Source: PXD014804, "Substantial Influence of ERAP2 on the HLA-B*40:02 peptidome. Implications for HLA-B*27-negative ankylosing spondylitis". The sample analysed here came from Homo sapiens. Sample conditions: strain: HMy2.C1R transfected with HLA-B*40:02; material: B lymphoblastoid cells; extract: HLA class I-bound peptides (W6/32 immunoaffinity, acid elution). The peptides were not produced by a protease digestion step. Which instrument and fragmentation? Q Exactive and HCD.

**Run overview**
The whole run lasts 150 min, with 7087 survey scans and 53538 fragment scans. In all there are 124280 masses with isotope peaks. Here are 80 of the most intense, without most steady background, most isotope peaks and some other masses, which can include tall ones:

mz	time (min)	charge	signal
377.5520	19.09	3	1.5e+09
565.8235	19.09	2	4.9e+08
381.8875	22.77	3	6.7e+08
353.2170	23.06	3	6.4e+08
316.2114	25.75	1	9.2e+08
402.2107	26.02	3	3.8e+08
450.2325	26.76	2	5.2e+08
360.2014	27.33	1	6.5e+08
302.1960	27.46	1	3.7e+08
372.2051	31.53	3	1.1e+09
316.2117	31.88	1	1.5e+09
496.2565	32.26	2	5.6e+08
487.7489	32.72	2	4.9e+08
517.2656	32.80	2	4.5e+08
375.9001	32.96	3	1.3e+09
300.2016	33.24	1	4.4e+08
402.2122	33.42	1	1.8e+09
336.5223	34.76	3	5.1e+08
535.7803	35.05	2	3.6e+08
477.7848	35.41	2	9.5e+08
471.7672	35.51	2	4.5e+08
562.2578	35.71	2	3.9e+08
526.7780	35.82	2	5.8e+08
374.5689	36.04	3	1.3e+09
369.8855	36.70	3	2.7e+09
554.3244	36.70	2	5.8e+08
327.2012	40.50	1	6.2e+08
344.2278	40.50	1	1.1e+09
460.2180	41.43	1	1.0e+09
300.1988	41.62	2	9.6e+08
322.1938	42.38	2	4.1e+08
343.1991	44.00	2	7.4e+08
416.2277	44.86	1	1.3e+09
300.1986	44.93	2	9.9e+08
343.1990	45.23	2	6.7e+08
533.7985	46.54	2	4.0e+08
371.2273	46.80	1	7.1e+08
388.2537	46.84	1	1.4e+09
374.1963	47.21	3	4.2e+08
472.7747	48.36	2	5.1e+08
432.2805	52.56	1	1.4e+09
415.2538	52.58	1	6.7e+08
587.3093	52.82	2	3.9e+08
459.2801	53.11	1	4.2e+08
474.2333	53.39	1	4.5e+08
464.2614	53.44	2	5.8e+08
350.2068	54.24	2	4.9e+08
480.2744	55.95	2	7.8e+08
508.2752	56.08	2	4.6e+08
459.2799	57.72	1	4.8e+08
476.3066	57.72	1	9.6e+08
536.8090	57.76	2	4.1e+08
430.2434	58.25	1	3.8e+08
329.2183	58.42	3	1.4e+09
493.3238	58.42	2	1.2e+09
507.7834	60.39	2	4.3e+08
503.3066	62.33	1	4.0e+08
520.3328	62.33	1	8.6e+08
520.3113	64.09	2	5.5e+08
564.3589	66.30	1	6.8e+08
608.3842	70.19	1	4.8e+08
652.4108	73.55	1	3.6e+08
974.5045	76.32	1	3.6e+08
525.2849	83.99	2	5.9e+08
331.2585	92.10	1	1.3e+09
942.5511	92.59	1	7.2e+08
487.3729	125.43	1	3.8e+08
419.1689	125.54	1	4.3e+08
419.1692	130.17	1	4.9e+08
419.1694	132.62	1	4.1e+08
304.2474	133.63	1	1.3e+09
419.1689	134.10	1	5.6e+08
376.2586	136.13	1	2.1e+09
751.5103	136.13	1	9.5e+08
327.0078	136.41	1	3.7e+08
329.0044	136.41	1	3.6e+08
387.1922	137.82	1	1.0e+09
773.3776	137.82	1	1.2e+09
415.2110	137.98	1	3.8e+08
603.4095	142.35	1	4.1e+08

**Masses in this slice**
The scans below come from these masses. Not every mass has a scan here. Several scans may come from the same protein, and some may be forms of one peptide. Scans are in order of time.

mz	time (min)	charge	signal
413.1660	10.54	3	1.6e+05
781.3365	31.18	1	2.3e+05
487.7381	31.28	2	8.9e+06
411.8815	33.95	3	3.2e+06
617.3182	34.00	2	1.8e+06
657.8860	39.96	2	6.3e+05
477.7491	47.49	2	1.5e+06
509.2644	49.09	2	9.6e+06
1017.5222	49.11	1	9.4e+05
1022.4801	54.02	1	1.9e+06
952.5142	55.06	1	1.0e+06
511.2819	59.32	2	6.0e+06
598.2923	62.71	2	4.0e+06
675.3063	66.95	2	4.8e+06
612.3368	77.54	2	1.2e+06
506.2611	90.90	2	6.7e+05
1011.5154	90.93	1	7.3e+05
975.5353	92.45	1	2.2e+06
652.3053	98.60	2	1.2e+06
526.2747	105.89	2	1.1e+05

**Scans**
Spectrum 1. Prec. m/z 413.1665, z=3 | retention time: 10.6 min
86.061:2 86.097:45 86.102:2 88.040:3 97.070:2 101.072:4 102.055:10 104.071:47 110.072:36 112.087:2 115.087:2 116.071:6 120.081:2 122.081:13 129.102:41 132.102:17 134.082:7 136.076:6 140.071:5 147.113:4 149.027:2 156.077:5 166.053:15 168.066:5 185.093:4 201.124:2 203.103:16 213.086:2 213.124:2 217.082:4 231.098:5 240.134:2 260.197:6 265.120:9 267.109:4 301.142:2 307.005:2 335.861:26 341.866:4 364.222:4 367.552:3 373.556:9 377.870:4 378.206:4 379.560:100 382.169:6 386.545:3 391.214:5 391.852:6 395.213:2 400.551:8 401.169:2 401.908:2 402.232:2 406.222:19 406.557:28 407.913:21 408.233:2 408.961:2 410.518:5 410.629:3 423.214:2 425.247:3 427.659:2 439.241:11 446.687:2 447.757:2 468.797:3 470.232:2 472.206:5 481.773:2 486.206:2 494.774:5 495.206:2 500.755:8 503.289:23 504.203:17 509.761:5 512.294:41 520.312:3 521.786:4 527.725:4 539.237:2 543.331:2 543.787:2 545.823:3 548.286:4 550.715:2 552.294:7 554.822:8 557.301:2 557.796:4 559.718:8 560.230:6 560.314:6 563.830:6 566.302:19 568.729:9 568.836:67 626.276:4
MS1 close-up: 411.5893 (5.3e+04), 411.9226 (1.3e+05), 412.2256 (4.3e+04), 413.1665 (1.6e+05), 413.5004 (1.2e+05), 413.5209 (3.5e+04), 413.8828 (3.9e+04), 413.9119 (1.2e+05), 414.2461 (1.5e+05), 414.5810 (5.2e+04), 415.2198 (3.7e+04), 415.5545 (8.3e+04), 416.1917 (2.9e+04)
Fragment annotation:
m/z 166.053: y1 +M[Oxidation]
m/z 265.120: y2 +V
m/z 539.237: y4 +HH
m/z 626.276: y5 +S
m/z 382.169: y6++ +H
m/z 446.687: y7++ +E
m/z 504.203: y8++ +D
m/z 568.729: y9++ +E
m/z 231.098: b2 +TE
m/z 201.124: y2-CH4SO
m/z 472.206: y8-CH4SO++
m/z 495.206: y8-H2O++
m/z 559.718: y9-H2O++
m/z 213.086: b2-H2O
m/z 527.725: b9-H2O++
m/z 203.103: a2
m/z 88.040: imm D
m/z 102.055: imm E
m/z 110.072: imm H
Sequence: TEDEHSHHVM[Oxidation]
Probability: 0.90

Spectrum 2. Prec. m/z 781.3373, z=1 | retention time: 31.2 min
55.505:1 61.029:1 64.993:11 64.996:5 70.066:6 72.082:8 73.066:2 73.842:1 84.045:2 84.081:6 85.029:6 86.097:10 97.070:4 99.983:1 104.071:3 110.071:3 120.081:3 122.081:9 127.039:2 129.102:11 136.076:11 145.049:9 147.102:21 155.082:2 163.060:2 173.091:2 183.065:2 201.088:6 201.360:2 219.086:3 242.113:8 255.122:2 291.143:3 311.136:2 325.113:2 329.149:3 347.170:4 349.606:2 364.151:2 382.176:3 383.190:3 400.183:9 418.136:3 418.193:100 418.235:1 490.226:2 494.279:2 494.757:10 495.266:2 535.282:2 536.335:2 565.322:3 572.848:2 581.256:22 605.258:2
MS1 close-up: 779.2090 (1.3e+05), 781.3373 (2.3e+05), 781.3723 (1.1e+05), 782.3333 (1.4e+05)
Fragment annotation:
m/z 418.193: y5
m/z 581.256: y6 +Y
m/z 201.088: b2 +AE
m/z 364.151: b3 +Y
m/z 605.258: b6 +PGS
m/z 400.183: y5-H2O
m/z 173.091: a2
m/z 155.082: internal PG
m/z 242.113: internal PGS
m/z 329.149: internal PGSS
m/z 70.066: imm P
m/z 84.045: imm E-H2O
m/z 136.076: imm Y
Sequence: AEYPGSSA
Probability: 0.90

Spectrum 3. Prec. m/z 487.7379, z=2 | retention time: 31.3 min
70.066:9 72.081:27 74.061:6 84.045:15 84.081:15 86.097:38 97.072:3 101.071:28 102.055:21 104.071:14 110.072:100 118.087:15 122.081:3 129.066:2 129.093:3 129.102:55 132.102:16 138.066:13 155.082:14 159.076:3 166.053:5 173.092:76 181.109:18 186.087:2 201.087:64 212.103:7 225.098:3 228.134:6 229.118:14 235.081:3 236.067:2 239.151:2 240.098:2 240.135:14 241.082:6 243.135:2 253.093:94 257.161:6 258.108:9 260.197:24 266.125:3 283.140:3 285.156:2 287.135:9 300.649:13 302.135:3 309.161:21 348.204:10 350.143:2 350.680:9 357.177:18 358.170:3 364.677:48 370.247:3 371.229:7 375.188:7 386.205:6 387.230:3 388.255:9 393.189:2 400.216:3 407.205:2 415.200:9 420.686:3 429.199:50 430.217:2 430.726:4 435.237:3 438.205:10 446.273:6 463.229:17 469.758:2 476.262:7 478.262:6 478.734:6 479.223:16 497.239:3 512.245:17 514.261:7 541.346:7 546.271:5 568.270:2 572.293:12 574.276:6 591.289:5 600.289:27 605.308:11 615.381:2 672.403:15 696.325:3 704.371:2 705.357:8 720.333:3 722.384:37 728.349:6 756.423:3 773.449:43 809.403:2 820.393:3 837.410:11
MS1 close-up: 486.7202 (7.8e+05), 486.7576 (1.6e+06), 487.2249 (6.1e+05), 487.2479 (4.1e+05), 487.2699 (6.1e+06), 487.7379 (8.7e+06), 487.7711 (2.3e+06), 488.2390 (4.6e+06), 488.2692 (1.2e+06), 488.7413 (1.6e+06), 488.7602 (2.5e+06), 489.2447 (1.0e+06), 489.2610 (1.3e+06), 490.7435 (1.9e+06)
Fragment annotation:
m/z 118.087: y1 +V
m/z 375.188: y3 +QE
m/z 512.245: y4 +H
m/z 722.384: y6 +PL
m/z 837.410: y7 +D
m/z 253.093: b2 +HD
m/z 350.143: b3 +P
m/z 463.229: b4 +L
m/z 600.289: b5 +H
m/z 300.649: b5++
m/z 728.349: b6 +Q
m/z 364.677: b6++
m/z 429.199: b7++ +E
m/z 229.118: y2-H2O
m/z 357.177: y3-H2O
m/z 704.371: y6-H2O
m/z 705.357: y6-NH3
m/z 235.081: b2-H2O
m/z 420.686: b7-NH3++
m/z 225.098: a2
m/z 435.237: a4
m/z 572.293: a5
m/z 478.734: prec-H2O++
m/z 479.223: prec-NH3++
m/z 240.098: internal QE-H2O
m/z 258.108: internal QE
m/z 266.125: internal HQ
m/z 348.204: internal PLH
m/z 476.262: internal PLHQ
m/z 605.308: internal PLHQE
m/z 70.066: imm P
m/z 72.081: imm V
m/z 84.045: imm E-H2O
m/z 86.097: imm L/I
m/z 101.071: imm Q
m/z 102.055: imm E
m/z 110.072: imm H
Sequence: HDPLHQEV
Probability: 0.99

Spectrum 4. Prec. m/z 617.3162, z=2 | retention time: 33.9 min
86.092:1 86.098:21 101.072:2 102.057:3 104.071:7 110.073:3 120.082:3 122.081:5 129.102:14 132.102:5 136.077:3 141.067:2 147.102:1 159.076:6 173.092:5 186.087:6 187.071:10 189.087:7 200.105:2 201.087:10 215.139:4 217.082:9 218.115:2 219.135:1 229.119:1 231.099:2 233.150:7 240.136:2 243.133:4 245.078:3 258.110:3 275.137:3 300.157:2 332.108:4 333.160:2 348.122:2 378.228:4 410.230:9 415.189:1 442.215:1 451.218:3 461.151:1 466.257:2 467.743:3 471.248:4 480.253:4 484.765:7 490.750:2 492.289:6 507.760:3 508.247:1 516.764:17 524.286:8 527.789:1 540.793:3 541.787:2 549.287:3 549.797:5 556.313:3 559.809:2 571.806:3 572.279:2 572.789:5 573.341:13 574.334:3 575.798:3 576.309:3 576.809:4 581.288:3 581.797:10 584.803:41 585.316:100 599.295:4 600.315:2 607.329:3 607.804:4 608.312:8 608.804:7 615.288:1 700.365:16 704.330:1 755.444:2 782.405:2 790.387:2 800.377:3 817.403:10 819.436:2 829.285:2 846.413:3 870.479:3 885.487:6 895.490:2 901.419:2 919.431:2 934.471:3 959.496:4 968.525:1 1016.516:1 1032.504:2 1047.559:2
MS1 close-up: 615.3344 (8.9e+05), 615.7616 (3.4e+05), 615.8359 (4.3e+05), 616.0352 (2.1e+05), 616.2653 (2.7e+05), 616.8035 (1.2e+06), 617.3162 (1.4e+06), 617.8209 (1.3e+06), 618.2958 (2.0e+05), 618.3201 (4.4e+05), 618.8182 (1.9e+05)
Fragment annotation:
m/z 218.115: y2 +QA
m/z 275.137: y3 +G
m/z 819.436: y7
m/z 410.230: y7++
m/z 934.471: y8 +D
m/z 467.743: y8++
m/z 1047.559: y9 +L
m/z 524.286: y9++
m/z 187.071: b2 +GE
m/z 300.157: b3 +L
m/z 415.189: b4 +D
m/z 846.413: b7 +M[Oxidation]RK
m/z 959.496: b8 +I
m/z 480.253: b8++
m/z 1016.516: b9 +G
m/z 572.789: b10++ +Q
m/z 200.105: y2-H2O
m/z 201.087: y2-NH3
m/z 258.110: y3-NH3
m/z 378.228: y7-CH4SO++
m/z 870.479: y8-CH4SO
m/z 492.289: y9-CH4SO++
m/z 471.248: b8-H2O++
m/z 159.076: a2
m/z 585.316: prec-CH4SO++
m/z 608.312: prec-H2O++
m/z 608.804: prec-NH3++
m/z 86.098: imm L/I
m/z 101.072: imm Q
m/z 102.057: imm E
Sequence: GELDM[Oxidation]RKIGQA
Probability: 0.99

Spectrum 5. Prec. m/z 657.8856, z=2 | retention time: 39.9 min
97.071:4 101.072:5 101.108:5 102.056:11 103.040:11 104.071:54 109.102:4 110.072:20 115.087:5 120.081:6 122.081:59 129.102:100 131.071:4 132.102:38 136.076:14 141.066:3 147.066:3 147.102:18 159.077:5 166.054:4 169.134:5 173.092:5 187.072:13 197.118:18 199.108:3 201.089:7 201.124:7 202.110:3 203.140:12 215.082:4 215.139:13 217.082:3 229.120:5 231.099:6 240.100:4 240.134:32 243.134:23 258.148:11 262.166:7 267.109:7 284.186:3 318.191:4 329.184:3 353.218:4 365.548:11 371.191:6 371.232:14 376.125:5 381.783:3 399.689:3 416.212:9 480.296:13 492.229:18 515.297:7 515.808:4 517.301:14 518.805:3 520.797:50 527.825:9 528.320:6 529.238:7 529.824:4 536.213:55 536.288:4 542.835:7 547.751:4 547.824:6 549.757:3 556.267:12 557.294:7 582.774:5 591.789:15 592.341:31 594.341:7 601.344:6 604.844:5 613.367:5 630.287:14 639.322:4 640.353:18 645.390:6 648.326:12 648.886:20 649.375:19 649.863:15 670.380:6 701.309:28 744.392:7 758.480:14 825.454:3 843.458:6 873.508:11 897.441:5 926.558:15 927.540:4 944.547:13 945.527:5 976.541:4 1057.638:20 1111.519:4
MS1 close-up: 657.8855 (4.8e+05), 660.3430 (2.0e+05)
Fragment annotation:
m/z 132.102: y1 +L
m/z 517.301: y4 +KQE
m/z 645.390: y5 +K
m/z 758.480: y6 +L
m/z 873.508: y7 +D
m/z 944.547: y8 +A
m/z 1057.638: y9 +I
m/z 258.148: b2 +KE
m/z 371.232: b3 +I
m/z 557.294: b5 +AD
m/z 670.380: b6 +L
m/z 926.558: b8 +KK
m/z 527.825: b9++ +Q
m/z 592.341: b10++ +E
m/z 243.134: y2-H2O
m/z 371.191: y3-H2O
m/z 520.797: y9-NH3++
m/z 240.134: b2-H2O
m/z 353.218: b3-H2O
m/z 518.805: b9-H2O++
m/z 101.108: a1
m/z 648.886: prec-H2O++
m/z 649.375: prec-NH3++
m/z 101.072: imm Q
m/z 102.056: imm E
Sequence: KEIADLKKQEL
Probability: 0.99

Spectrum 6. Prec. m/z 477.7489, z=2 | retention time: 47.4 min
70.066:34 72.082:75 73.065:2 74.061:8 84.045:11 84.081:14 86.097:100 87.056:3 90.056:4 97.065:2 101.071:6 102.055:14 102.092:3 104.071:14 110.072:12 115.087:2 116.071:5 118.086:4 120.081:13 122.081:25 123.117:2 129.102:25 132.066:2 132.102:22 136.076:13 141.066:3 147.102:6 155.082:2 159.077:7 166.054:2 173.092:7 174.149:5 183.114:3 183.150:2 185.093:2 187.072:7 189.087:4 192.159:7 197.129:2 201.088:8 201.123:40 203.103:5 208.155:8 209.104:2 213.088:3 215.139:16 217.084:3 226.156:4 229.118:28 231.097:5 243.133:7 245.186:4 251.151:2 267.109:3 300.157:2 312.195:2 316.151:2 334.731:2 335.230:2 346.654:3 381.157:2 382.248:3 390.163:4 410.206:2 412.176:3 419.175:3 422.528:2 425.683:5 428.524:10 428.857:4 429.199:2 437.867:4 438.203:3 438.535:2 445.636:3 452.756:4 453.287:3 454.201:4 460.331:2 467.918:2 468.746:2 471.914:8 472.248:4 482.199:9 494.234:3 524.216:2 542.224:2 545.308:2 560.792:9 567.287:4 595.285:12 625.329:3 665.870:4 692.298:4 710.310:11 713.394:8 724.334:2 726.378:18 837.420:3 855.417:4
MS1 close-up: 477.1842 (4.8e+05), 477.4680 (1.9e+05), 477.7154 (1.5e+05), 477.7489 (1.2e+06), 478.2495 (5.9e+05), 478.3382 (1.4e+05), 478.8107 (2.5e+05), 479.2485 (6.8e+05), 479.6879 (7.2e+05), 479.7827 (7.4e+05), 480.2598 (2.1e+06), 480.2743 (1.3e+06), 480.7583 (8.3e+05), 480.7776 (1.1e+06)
Fragment annotation:
m/z 132.102: y1 +I
m/z 245.186: y2 +I
m/z 382.248: y3 +H
m/z 453.287: y4 +A
m/z 625.329: y6 +GD
m/z 726.378: y7 +T
m/z 855.417: y8 +E
m/z 229.118: b2 +VE
m/z 710.310: b7
m/z 692.298: b7-H2O
m/z 346.654: b7-H2O++
m/z 201.123: a2
m/z 468.746: prec-H2O++
m/z 141.066: internal TG-H2O
m/z 159.077: internal TG
m/z 187.072: internal DA
m/z 203.103: internal ET-CO
m/z 209.104: internal AH
m/z 213.088: internal ET-H2O
m/z 231.097: internal ET
m/z 251.151: internal HI
m/z 72.082: imm V
m/z 74.061: imm T
m/z 84.045: imm E-H2O
m/z 86.097: imm L/I
m/z 102.055: imm E
m/z 110.072: imm H
Sequence: VETGDAHII
Probability: 0.99

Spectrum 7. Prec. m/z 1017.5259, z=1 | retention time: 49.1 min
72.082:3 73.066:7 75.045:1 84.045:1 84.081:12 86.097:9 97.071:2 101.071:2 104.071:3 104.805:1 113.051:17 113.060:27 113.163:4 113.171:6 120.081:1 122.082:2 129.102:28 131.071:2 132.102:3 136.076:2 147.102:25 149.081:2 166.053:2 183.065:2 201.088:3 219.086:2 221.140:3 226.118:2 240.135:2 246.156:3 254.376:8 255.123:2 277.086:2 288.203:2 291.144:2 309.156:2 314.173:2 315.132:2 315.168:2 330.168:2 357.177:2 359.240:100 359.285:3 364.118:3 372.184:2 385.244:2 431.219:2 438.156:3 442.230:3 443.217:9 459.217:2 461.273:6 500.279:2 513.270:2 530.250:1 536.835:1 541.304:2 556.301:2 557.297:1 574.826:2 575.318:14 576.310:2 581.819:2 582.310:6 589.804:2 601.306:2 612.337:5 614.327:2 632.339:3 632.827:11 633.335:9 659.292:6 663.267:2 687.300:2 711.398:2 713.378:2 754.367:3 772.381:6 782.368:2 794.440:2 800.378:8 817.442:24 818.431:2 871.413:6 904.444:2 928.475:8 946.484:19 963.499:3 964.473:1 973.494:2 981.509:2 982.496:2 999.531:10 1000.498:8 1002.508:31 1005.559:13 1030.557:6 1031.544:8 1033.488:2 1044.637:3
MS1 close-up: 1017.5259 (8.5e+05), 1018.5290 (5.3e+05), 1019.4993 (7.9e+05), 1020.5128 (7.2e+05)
Fragment annotation:
m/z 246.156: y2 +RA
m/z 359.240: y3 +I
m/z 575.318: y5 +TD
m/z 817.442: y7 +LE
m/z 946.484: y8 +E
m/z 201.088: b2 +AE
m/z 314.173: b3 +L
m/z 443.217: b4 +E
m/z 659.292: b6 +TD
m/z 772.381: b7 +I
m/z 928.475: b8 +R
m/z 557.297: y5-H2O
m/z 754.367: b7-H2O
m/z 1000.498: prec-NH3
m/z 330.168: internal TDI
m/z 84.045: imm E-H2O
m/z 86.097: imm L/I
Sequence: AELETDIRA
Probability: 0.99

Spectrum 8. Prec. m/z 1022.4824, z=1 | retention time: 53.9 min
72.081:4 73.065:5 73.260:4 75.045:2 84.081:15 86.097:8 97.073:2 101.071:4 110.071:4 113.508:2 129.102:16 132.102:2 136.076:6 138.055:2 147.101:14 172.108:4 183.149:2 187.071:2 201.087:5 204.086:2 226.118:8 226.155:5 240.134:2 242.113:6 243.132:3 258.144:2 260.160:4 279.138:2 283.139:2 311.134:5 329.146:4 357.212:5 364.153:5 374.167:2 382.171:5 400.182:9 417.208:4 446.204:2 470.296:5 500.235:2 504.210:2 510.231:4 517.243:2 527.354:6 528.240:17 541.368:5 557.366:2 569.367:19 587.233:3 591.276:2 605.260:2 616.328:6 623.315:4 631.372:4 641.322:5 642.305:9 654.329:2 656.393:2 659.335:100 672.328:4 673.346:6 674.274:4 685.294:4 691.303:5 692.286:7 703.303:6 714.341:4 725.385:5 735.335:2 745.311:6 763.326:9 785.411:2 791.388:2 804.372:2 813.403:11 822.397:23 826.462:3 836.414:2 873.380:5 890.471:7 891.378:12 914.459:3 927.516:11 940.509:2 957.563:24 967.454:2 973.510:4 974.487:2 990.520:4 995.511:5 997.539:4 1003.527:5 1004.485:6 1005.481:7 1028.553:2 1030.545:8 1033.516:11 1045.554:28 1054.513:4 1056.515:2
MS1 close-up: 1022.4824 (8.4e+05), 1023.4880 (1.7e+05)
Compared with scan 2, the neutral mass is about 241.15 Da heavier. Shared peaks include scan 2's b2, b3 and b6. Shifted by that mass: scan 2's y5 to 659.335 (y7 here), y6 to 822.397 (y8 here).
Fragment annotation:
m/z 132.102: y1 +L
m/z 260.160: y2 +Q
m/z 659.335: y7
m/z 822.397: y8 +Y
m/z 201.087: b2 +AE
m/z 364.153: b3 +Y
m/z 605.260: b6 +PGS
m/z 692.286: b7 +S
m/z 763.326: b8 +A
m/z 891.378: b9 +Q
m/z 641.322: y7-H2O
m/z 642.305: y7-NH3
m/z 674.274: b7-H2O
m/z 745.311: b8-H2O
m/z 873.380: b9-H2O
m/z 735.335: a8
m/z 242.113: internal PGS
m/z 329.146: internal PGSS
m/z 374.167: internal SSAQ
m/z 400.182: internal PGSSA
m/z 528.240: internal PGSSAQ
m/z 86.097: imm L/I
m/z 101.071: imm Q
m/z 136.076: imm Y
Sequence: AEYPGSSAQL
Probability: 0.99

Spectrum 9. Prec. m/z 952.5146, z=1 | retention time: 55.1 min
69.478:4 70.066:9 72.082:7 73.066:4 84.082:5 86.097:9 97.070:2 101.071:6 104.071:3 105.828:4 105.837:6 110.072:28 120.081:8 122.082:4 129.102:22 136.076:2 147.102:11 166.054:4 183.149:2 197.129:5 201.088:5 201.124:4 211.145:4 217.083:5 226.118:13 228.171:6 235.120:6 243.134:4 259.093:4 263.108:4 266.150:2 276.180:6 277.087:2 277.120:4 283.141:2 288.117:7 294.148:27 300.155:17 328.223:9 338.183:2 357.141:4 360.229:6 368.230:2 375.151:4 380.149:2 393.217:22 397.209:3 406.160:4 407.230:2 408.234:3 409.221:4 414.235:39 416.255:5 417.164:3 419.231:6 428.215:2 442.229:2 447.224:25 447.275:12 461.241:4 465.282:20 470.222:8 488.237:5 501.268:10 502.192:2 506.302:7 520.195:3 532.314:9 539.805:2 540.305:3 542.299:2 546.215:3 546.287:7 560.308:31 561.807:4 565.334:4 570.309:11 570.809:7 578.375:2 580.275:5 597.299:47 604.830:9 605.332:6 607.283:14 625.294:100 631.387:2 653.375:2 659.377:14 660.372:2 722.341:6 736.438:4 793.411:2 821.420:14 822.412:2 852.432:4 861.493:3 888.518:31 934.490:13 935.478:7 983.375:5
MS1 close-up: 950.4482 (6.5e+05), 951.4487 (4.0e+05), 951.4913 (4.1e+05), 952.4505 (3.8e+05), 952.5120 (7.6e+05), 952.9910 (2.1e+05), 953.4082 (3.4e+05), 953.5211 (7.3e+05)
Fragment annotation:
m/z 328.223: y3 +PVL
m/z 465.282: y4 +H
m/z 578.375: y5 +L
m/z 736.438: y7 +AS
m/z 217.083: b2 +SE
m/z 288.117: b3 +A
m/z 375.151: b4 +S
m/z 488.237: b5 +L
m/z 625.294: b6 +H
m/z 722.341: b7 +P
m/z 821.420: b8 +V
m/z 447.275: y4-H2O
m/z 357.141: b4-H2O
m/z 470.222: b5-H2O
m/z 607.283: b6-H2O
m/z 597.299: a6
m/z 934.490: prec-H2O
m/z 935.478: prec-NH3
m/z 338.183: internal SLH
m/z 409.221: internal ASLH
m/z 70.066: imm P
m/z 72.082: imm V
m/z 86.097: imm L/I
m/z 110.072: imm H
Sequence: SEASLHPVL
Probability: 0.99

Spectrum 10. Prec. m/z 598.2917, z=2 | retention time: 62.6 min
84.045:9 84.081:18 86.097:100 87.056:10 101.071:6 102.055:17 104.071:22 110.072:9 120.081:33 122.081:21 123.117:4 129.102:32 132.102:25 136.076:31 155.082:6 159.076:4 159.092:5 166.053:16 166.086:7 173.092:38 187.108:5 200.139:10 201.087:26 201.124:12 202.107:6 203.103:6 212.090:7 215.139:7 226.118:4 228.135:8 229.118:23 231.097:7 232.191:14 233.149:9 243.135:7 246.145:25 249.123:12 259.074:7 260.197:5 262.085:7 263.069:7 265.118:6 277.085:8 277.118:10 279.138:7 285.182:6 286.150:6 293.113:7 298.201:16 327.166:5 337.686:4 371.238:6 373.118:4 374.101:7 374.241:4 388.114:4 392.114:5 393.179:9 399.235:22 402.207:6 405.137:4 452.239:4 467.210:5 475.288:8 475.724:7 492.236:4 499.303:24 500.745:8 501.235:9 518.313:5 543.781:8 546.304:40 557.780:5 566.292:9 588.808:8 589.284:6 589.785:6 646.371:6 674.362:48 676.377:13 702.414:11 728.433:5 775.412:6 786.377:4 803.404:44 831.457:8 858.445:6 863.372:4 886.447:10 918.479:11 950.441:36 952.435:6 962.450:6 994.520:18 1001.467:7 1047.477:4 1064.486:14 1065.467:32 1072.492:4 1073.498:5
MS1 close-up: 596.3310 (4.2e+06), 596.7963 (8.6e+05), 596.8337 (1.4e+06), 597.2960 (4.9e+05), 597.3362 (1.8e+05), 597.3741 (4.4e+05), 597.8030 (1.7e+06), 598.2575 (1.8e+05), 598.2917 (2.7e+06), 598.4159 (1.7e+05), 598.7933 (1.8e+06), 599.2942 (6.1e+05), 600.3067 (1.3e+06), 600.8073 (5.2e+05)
Fragment annotation:
m/z 132.102: y1 +I
m/z 246.145: y2 +N
m/z 393.179: y3 +M[Oxidation]
m/z 286.150: b2 +RE
m/z 399.235: b3 +L
m/z 546.304: b4 +F
m/z 674.362: b5 +Q
m/z 337.686: b5++
m/z 803.404: b6 +E
m/z 402.207: b6++
m/z 950.441: b7 +M[Oxidation]
m/z 475.724: b7++
m/z 1064.486: b8 +N
m/z 228.135: y2-H2O
m/z 229.118: y2-NH3
m/z 786.377: b6-NH3
m/z 886.447: b7-CH4SO
m/z 467.210: b7-NH3++
m/z 371.238: a3
m/z 646.371: a5
m/z 775.412: a6
m/z 566.292: prec-CH4SO++
m/z 589.284: prec-H2O++
m/z 589.785: prec-NH3++
m/z 84.045: imm E-H2O
m/z 86.097: imm L/I
m/z 87.056: imm N
m/z 101.071: imm Q
m/z 102.055: imm E
m/z 120.081: imm F
Sequence: RELFQEM[Oxidation]NI
Probability: 0.99
Apparently also in the isolation window: AEYENLTNKL, charge 2, m/z 597.80; its peaks: b2 201.087, y2 260.197, y3 374.241, y4 475.288, y6 702.414, y7 831.457, y8 994.520

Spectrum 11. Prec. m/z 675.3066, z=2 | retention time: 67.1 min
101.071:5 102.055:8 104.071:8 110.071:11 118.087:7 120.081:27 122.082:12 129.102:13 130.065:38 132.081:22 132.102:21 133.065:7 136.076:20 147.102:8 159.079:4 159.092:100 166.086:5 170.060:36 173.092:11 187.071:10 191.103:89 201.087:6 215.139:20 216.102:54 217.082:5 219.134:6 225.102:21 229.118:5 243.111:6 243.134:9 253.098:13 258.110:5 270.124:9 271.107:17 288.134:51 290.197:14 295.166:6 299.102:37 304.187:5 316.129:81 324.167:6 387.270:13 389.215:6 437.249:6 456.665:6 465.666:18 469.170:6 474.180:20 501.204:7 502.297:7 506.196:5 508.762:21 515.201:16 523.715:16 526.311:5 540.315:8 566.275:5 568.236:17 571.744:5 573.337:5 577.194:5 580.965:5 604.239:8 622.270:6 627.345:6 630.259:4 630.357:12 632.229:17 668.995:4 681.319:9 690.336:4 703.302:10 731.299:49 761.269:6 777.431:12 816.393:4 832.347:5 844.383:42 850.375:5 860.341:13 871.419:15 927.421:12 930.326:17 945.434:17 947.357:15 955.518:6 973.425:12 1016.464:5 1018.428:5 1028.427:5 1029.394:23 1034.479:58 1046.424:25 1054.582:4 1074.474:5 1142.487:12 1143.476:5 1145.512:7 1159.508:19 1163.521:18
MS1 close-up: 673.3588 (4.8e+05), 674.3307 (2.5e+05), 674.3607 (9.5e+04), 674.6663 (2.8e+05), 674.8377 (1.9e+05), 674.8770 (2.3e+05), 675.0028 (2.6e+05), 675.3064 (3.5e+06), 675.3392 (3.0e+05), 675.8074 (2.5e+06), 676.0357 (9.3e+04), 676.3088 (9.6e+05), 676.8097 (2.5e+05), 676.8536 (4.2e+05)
Fragment annotation:
m/z 191.103: y2 +TA
m/z 304.187: y3 +I
m/z 540.315: y5 +HV
m/z 627.345: y6 +S
m/z 871.419: y8 +DE
m/z 1034.479: y9 +Y
m/z 1163.521: y10 +E
m/z 316.129: b2 +WE
m/z 947.357: b7
m/z 474.180: b7++
m/z 1046.424: b8 +V
m/z 523.715: b8++
m/z 1159.508: b9 +I
m/z 173.092: y2-H2O
m/z 1016.464: y9-H2O
m/z 1145.512: y10-H2O
m/z 288.134: a2
m/z 1018.428: a8
m/z 324.167: internal SHV
m/z 437.249: internal SHVI
m/z 469.170: internal DESH
m/z 102.055: imm E
m/z 110.071: imm H
m/z 136.076: imm Y
m/z 159.092: imm W
Sequence: WEYDESHVITA
Probability: 0.99

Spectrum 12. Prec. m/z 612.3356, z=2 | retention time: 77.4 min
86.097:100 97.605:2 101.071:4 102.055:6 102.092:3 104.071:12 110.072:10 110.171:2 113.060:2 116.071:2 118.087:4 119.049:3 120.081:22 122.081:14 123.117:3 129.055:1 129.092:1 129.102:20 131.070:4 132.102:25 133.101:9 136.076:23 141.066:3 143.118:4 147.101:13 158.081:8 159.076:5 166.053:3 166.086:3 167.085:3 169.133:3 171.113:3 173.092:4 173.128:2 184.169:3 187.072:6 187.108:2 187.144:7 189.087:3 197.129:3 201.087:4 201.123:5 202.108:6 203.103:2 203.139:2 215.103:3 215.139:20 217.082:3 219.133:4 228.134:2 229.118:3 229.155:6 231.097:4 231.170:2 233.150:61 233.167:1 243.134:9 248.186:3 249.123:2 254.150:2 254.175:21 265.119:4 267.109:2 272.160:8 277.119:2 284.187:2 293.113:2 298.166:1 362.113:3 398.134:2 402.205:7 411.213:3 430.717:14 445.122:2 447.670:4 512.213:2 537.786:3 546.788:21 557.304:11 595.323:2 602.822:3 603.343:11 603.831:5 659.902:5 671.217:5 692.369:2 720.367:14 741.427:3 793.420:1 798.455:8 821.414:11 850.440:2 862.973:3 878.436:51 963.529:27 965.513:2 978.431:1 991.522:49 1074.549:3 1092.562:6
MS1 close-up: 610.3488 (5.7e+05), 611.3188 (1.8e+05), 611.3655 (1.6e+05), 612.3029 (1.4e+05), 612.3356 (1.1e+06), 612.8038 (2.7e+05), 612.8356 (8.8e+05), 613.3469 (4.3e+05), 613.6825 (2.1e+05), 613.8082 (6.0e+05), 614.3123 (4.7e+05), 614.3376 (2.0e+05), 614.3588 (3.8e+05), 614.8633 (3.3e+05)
Fragment annotation:
m/z 132.102: y1 +L
m/z 233.150: y2 +T
m/z 557.304: b5
m/z 720.367: b6 +Y
m/z 821.414: b7 +T
m/z 411.213: b7++
m/z 878.436: b8 +G
m/z 991.522: b9 +I
m/z 1092.562: b10 +T
m/z 546.788: b10++
m/z 215.139: y2-H2O
m/z 402.205: b7-H2O++
m/z 430.717: b8-H2O++
m/z 1074.549: b10-H2O
m/z 537.786: b10-H2O++
m/z 692.369: a6
m/z 793.420: a7
m/z 850.440: a8
m/z 963.529: a9
m/z 141.066: internal AS-H2O
m/z 143.118: internal GI-CO
m/z 159.076: internal AS
m/z 171.113: internal GI
m/z 173.092: internal EA-CO
m/z 173.128: internal SI-CO
m/z 201.087: internal EA
m/z 201.123: internal SI
m/z 254.150: internal ASI-H2O
m/z 265.119: internal YT
m/z 272.160: internal ASI
m/z 86.097: imm L/I
m/z 102.055: imm E
m/z 136.076: imm Y
Sequence: REASIYTGITL
Probability: 0.90

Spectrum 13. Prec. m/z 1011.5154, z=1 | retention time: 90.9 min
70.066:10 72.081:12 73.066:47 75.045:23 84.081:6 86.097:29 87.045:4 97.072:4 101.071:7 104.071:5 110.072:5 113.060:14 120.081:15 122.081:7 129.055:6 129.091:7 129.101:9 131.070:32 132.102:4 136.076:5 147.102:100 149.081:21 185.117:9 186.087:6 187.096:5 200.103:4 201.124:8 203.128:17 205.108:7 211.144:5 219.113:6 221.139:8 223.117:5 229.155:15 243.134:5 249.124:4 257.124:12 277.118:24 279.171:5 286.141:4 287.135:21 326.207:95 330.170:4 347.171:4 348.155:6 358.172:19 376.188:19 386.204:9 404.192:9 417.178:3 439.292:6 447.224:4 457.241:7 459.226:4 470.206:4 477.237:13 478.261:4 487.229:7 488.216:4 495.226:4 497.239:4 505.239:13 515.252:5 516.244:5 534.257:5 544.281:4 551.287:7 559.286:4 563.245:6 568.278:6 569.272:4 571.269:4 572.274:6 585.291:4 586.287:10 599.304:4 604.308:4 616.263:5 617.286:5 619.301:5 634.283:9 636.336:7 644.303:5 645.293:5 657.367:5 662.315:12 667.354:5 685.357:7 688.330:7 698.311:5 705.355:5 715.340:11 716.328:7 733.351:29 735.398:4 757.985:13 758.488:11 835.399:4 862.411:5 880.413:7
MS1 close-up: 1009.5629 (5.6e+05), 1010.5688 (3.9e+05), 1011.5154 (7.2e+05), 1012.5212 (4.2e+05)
Fragment annotation:
m/z 132.102: y1 +L
m/z 279.171: y2 +F
m/z 478.261: y4 +QA
m/z 636.336: y6 +TG
m/z 735.398: y7 +V
m/z 277.118: b2 +FE
m/z 376.188: b3 +V
m/z 477.237: b4 +T
m/z 534.257: b5 +G
m/z 662.315: b6 +Q
m/z 733.351: b7 +A
m/z 880.413: b8 +F
m/z 619.301: y6-NH3
m/z 459.226: b4-H2O
m/z 516.244: b5-H2O
m/z 644.303: b6-H2O
m/z 645.293: b6-NH3
m/z 715.340: b7-H2O
m/z 716.328: b7-NH3
m/z 862.411: b8-H2O
m/z 249.124: a2
m/z 705.355: a7
m/z 257.124: internal GQA
m/z 287.135: internal TGQ
m/z 347.171: internal QAF
m/z 358.172: internal TGQA
m/z 386.204: internal VTGQ
m/z 404.192: internal GQAF
m/z 72.081: imm V
m/z 86.097: imm L/I
m/z 101.071: imm Q
m/z 120.081: imm F
Sequence: FEVTGQAFL
Probability: 0.99

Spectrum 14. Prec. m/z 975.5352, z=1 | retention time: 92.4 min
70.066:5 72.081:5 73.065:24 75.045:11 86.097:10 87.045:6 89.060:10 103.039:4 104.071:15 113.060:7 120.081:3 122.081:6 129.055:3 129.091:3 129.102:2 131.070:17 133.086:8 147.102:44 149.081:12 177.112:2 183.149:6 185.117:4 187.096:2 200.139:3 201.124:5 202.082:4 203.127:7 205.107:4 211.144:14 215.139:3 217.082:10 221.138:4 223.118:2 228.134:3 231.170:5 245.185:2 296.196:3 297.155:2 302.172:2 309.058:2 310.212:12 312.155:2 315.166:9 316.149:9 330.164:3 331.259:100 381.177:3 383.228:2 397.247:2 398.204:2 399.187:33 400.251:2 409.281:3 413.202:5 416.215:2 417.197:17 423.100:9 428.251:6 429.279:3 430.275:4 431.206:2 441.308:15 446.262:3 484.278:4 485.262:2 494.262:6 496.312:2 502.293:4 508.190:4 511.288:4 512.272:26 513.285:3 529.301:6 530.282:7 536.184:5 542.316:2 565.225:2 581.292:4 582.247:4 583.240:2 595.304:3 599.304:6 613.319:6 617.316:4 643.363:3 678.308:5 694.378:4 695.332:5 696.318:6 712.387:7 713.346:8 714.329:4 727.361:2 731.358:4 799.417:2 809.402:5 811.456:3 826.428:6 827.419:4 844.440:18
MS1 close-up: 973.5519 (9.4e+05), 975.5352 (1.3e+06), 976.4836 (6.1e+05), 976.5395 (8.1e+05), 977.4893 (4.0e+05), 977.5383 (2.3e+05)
Fragment annotation:
m/z 245.185: y2 +LL
m/z 446.262: y4 +SN
m/z 217.082: b2 +SE
m/z 316.149: b3 +V
m/z 417.197: b4 +T
m/z 530.282: b5 +I
m/z 617.316: b6 +S
m/z 731.358: b7 +N
m/z 844.440: b8 +L
m/z 428.251: y4-H2O
m/z 542.316: y5-NH3
m/z 643.363: y6-NH3
m/z 399.187: b4-H2O
m/z 512.272: b5-H2O
m/z 599.304: b6-H2O
m/z 713.346: b7-H2O
m/z 714.329: b7-NH3
m/z 826.428: b8-H2O
m/z 827.419: b8-NH3
m/z 297.155: internal ISN-H2O
m/z 302.172: internal TIS
m/z 312.155: internal EVT-H2O
m/z 315.166: internal ISN
m/z 330.164: internal EVT
m/z 416.215: internal TISN
m/z 72.081: imm V
m/z 86.097: imm L/I
Sequence: SEVTISNLL
Probability: 0.98

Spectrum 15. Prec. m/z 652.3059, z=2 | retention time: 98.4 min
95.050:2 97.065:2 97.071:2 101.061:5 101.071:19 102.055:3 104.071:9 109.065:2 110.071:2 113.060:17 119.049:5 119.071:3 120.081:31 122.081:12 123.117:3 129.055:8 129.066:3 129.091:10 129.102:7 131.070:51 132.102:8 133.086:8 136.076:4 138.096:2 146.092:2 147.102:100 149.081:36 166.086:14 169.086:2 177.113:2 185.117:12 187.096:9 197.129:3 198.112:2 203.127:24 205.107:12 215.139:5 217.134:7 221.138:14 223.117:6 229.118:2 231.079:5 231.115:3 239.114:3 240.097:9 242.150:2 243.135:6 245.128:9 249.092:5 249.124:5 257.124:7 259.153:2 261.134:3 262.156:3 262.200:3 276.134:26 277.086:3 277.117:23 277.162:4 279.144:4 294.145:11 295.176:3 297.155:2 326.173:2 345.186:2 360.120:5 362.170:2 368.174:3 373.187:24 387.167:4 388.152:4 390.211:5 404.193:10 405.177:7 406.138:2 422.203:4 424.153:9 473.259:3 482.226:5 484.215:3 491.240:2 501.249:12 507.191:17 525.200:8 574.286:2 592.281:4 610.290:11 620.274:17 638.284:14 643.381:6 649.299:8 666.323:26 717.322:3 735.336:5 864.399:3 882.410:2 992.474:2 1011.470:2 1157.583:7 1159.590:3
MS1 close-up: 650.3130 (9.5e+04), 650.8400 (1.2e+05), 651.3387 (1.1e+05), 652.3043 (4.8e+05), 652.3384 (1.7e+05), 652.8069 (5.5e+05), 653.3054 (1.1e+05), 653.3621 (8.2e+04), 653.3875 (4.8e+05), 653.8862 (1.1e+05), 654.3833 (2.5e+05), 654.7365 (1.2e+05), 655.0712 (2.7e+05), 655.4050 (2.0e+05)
Fragment annotation:
m/z 166.086: y1 +F
m/z 294.145: y2 +Q
m/z 422.203: y3 +Q
m/z 666.323: y5 +PF
m/z 277.117: b2 +FE
m/z 424.153: b3 +M[Oxidation]
m/z 525.200: b4 +T
m/z 638.284: b5 +L
m/z 735.336: b6 +P
m/z 882.410: b7 +F
m/z 276.134: y2-H2O
m/z 404.193: y3-H2O
m/z 405.177: y3-NH3
m/z 649.299: y5-NH3
m/z 406.138: b3-H2O
m/z 507.191: b4-H2O
m/z 574.286: b5-CH4SO
m/z 620.274: b5-H2O
m/z 717.322: b6-H2O
m/z 864.399: b7-H2O
m/z 249.124: a2
m/z 610.290: a5
m/z 373.187: internal PFQ
m/z 501.249: internal PFQQ
m/z 101.071: imm Q
m/z 102.055: imm E
m/z 120.081: imm F
Sequence: FEM[Oxidation]TLPFQQF
Probability: 0.99

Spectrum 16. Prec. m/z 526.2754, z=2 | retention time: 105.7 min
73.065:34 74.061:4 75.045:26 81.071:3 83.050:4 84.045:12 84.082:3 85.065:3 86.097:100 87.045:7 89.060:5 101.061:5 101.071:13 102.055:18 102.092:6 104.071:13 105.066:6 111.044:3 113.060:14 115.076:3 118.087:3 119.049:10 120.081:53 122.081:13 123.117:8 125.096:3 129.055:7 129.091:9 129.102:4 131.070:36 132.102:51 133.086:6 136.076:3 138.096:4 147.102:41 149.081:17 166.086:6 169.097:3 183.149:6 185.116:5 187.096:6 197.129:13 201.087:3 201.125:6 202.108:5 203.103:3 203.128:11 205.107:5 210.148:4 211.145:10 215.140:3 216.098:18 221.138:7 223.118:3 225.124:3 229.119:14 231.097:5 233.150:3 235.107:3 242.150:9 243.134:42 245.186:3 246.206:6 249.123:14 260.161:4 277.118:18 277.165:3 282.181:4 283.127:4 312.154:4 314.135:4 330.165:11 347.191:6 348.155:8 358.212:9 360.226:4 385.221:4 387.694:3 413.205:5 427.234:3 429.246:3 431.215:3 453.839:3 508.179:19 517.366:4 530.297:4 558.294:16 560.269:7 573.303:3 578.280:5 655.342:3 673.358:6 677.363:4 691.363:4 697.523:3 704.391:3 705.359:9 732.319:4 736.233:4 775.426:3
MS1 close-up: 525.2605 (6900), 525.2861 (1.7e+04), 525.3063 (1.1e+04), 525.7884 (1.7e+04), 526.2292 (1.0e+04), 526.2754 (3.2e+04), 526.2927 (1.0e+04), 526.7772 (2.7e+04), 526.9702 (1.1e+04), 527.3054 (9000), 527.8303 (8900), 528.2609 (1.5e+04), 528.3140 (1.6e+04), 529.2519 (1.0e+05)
Fragment annotation:
m/z 132.102: y1 +L
m/z 260.161: y2 +Q
m/z 347.191: y3 +S
m/z 704.391: y6 +PLF
m/z 775.426: y7 +A
m/z 277.118: b2 +FE
m/z 348.155: b3 +A
m/z 558.294: b5 +PL
m/z 705.359: b6 +F
m/z 242.150: y2-H2O
m/z 243.134: y2-NH3
m/z 330.165: y3-NH3
m/z 249.123: a2
m/z 530.297: a5
m/z 677.363: a6
m/z 282.181: internal APL
m/z 358.212: internal PLF
m/z 429.246: internal APLF
m/z 573.303: internal PLFSQ
m/z 84.045: imm E-H2O
m/z 86.097: imm L/I
m/z 101.071: imm Q
m/z 102.055: imm E
m/z 120.081: imm F
Sequence: FEAPLFSQL
Probability: 0.99

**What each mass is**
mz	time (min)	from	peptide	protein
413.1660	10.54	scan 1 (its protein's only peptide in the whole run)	TEDEHSHHVM[Oxidation]	TTC5 (rests on one peptide)
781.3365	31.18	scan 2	AEYPGSSA	HEATR1
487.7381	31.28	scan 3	HDPLHQEV	RNF38
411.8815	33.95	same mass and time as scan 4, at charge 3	GELDM[Oxidation]RKIGQA	PRPF6
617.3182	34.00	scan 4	GELDM[Oxidation]RKIGQA	PRPF6
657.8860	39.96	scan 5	KEIADLKKQEL	HEATR1
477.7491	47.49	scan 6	VETGDAHII	MAF1
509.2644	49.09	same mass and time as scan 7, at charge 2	AELETDIRA	PRPF6
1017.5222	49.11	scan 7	AELETDIRA	PRPF6
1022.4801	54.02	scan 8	AEYPGSSAQL	HEATR1
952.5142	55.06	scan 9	SEASLHPVL	ACTL6A
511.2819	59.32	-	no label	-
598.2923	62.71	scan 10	RELFQEM[Oxidation]NI	ACTL6A
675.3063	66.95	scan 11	WEYDESHVITA	STYXL1
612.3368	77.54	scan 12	REASIYTGITL	ATP6V1A
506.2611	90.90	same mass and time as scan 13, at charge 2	FEVTGQAFL	PUS3
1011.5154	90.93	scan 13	FEVTGQAFL	PUS3
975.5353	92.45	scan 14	SEVTISNLL	HEATR1
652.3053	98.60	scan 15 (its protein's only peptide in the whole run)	FEM[Oxidation]TLPFQQF	ENTPD1 (rests on one peptide)
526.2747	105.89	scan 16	FEAPLFSQL	HEATR1

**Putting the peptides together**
- Scans 2, 5, 8, 14 and 16: 5 peptides of HEAT repeat-containing protein 1 (HEATR1, Q9H583). These scans cover residues 65-73, 204-213, 449-459 and 550-558 of its 2144 residues.
- Scans 4 and 7: 2 peptides of Pre-mRNA-processing factor 6 (PRPF6, O94906). These scans cover residues 236-246 and 380-388 of its 941 residues.
- Scans 9 and 10: 2 peptides of Actin-like protein 6A (ACTL6A, O96019). These scans cover residues 113-121 and 207-215 of its 429 residues.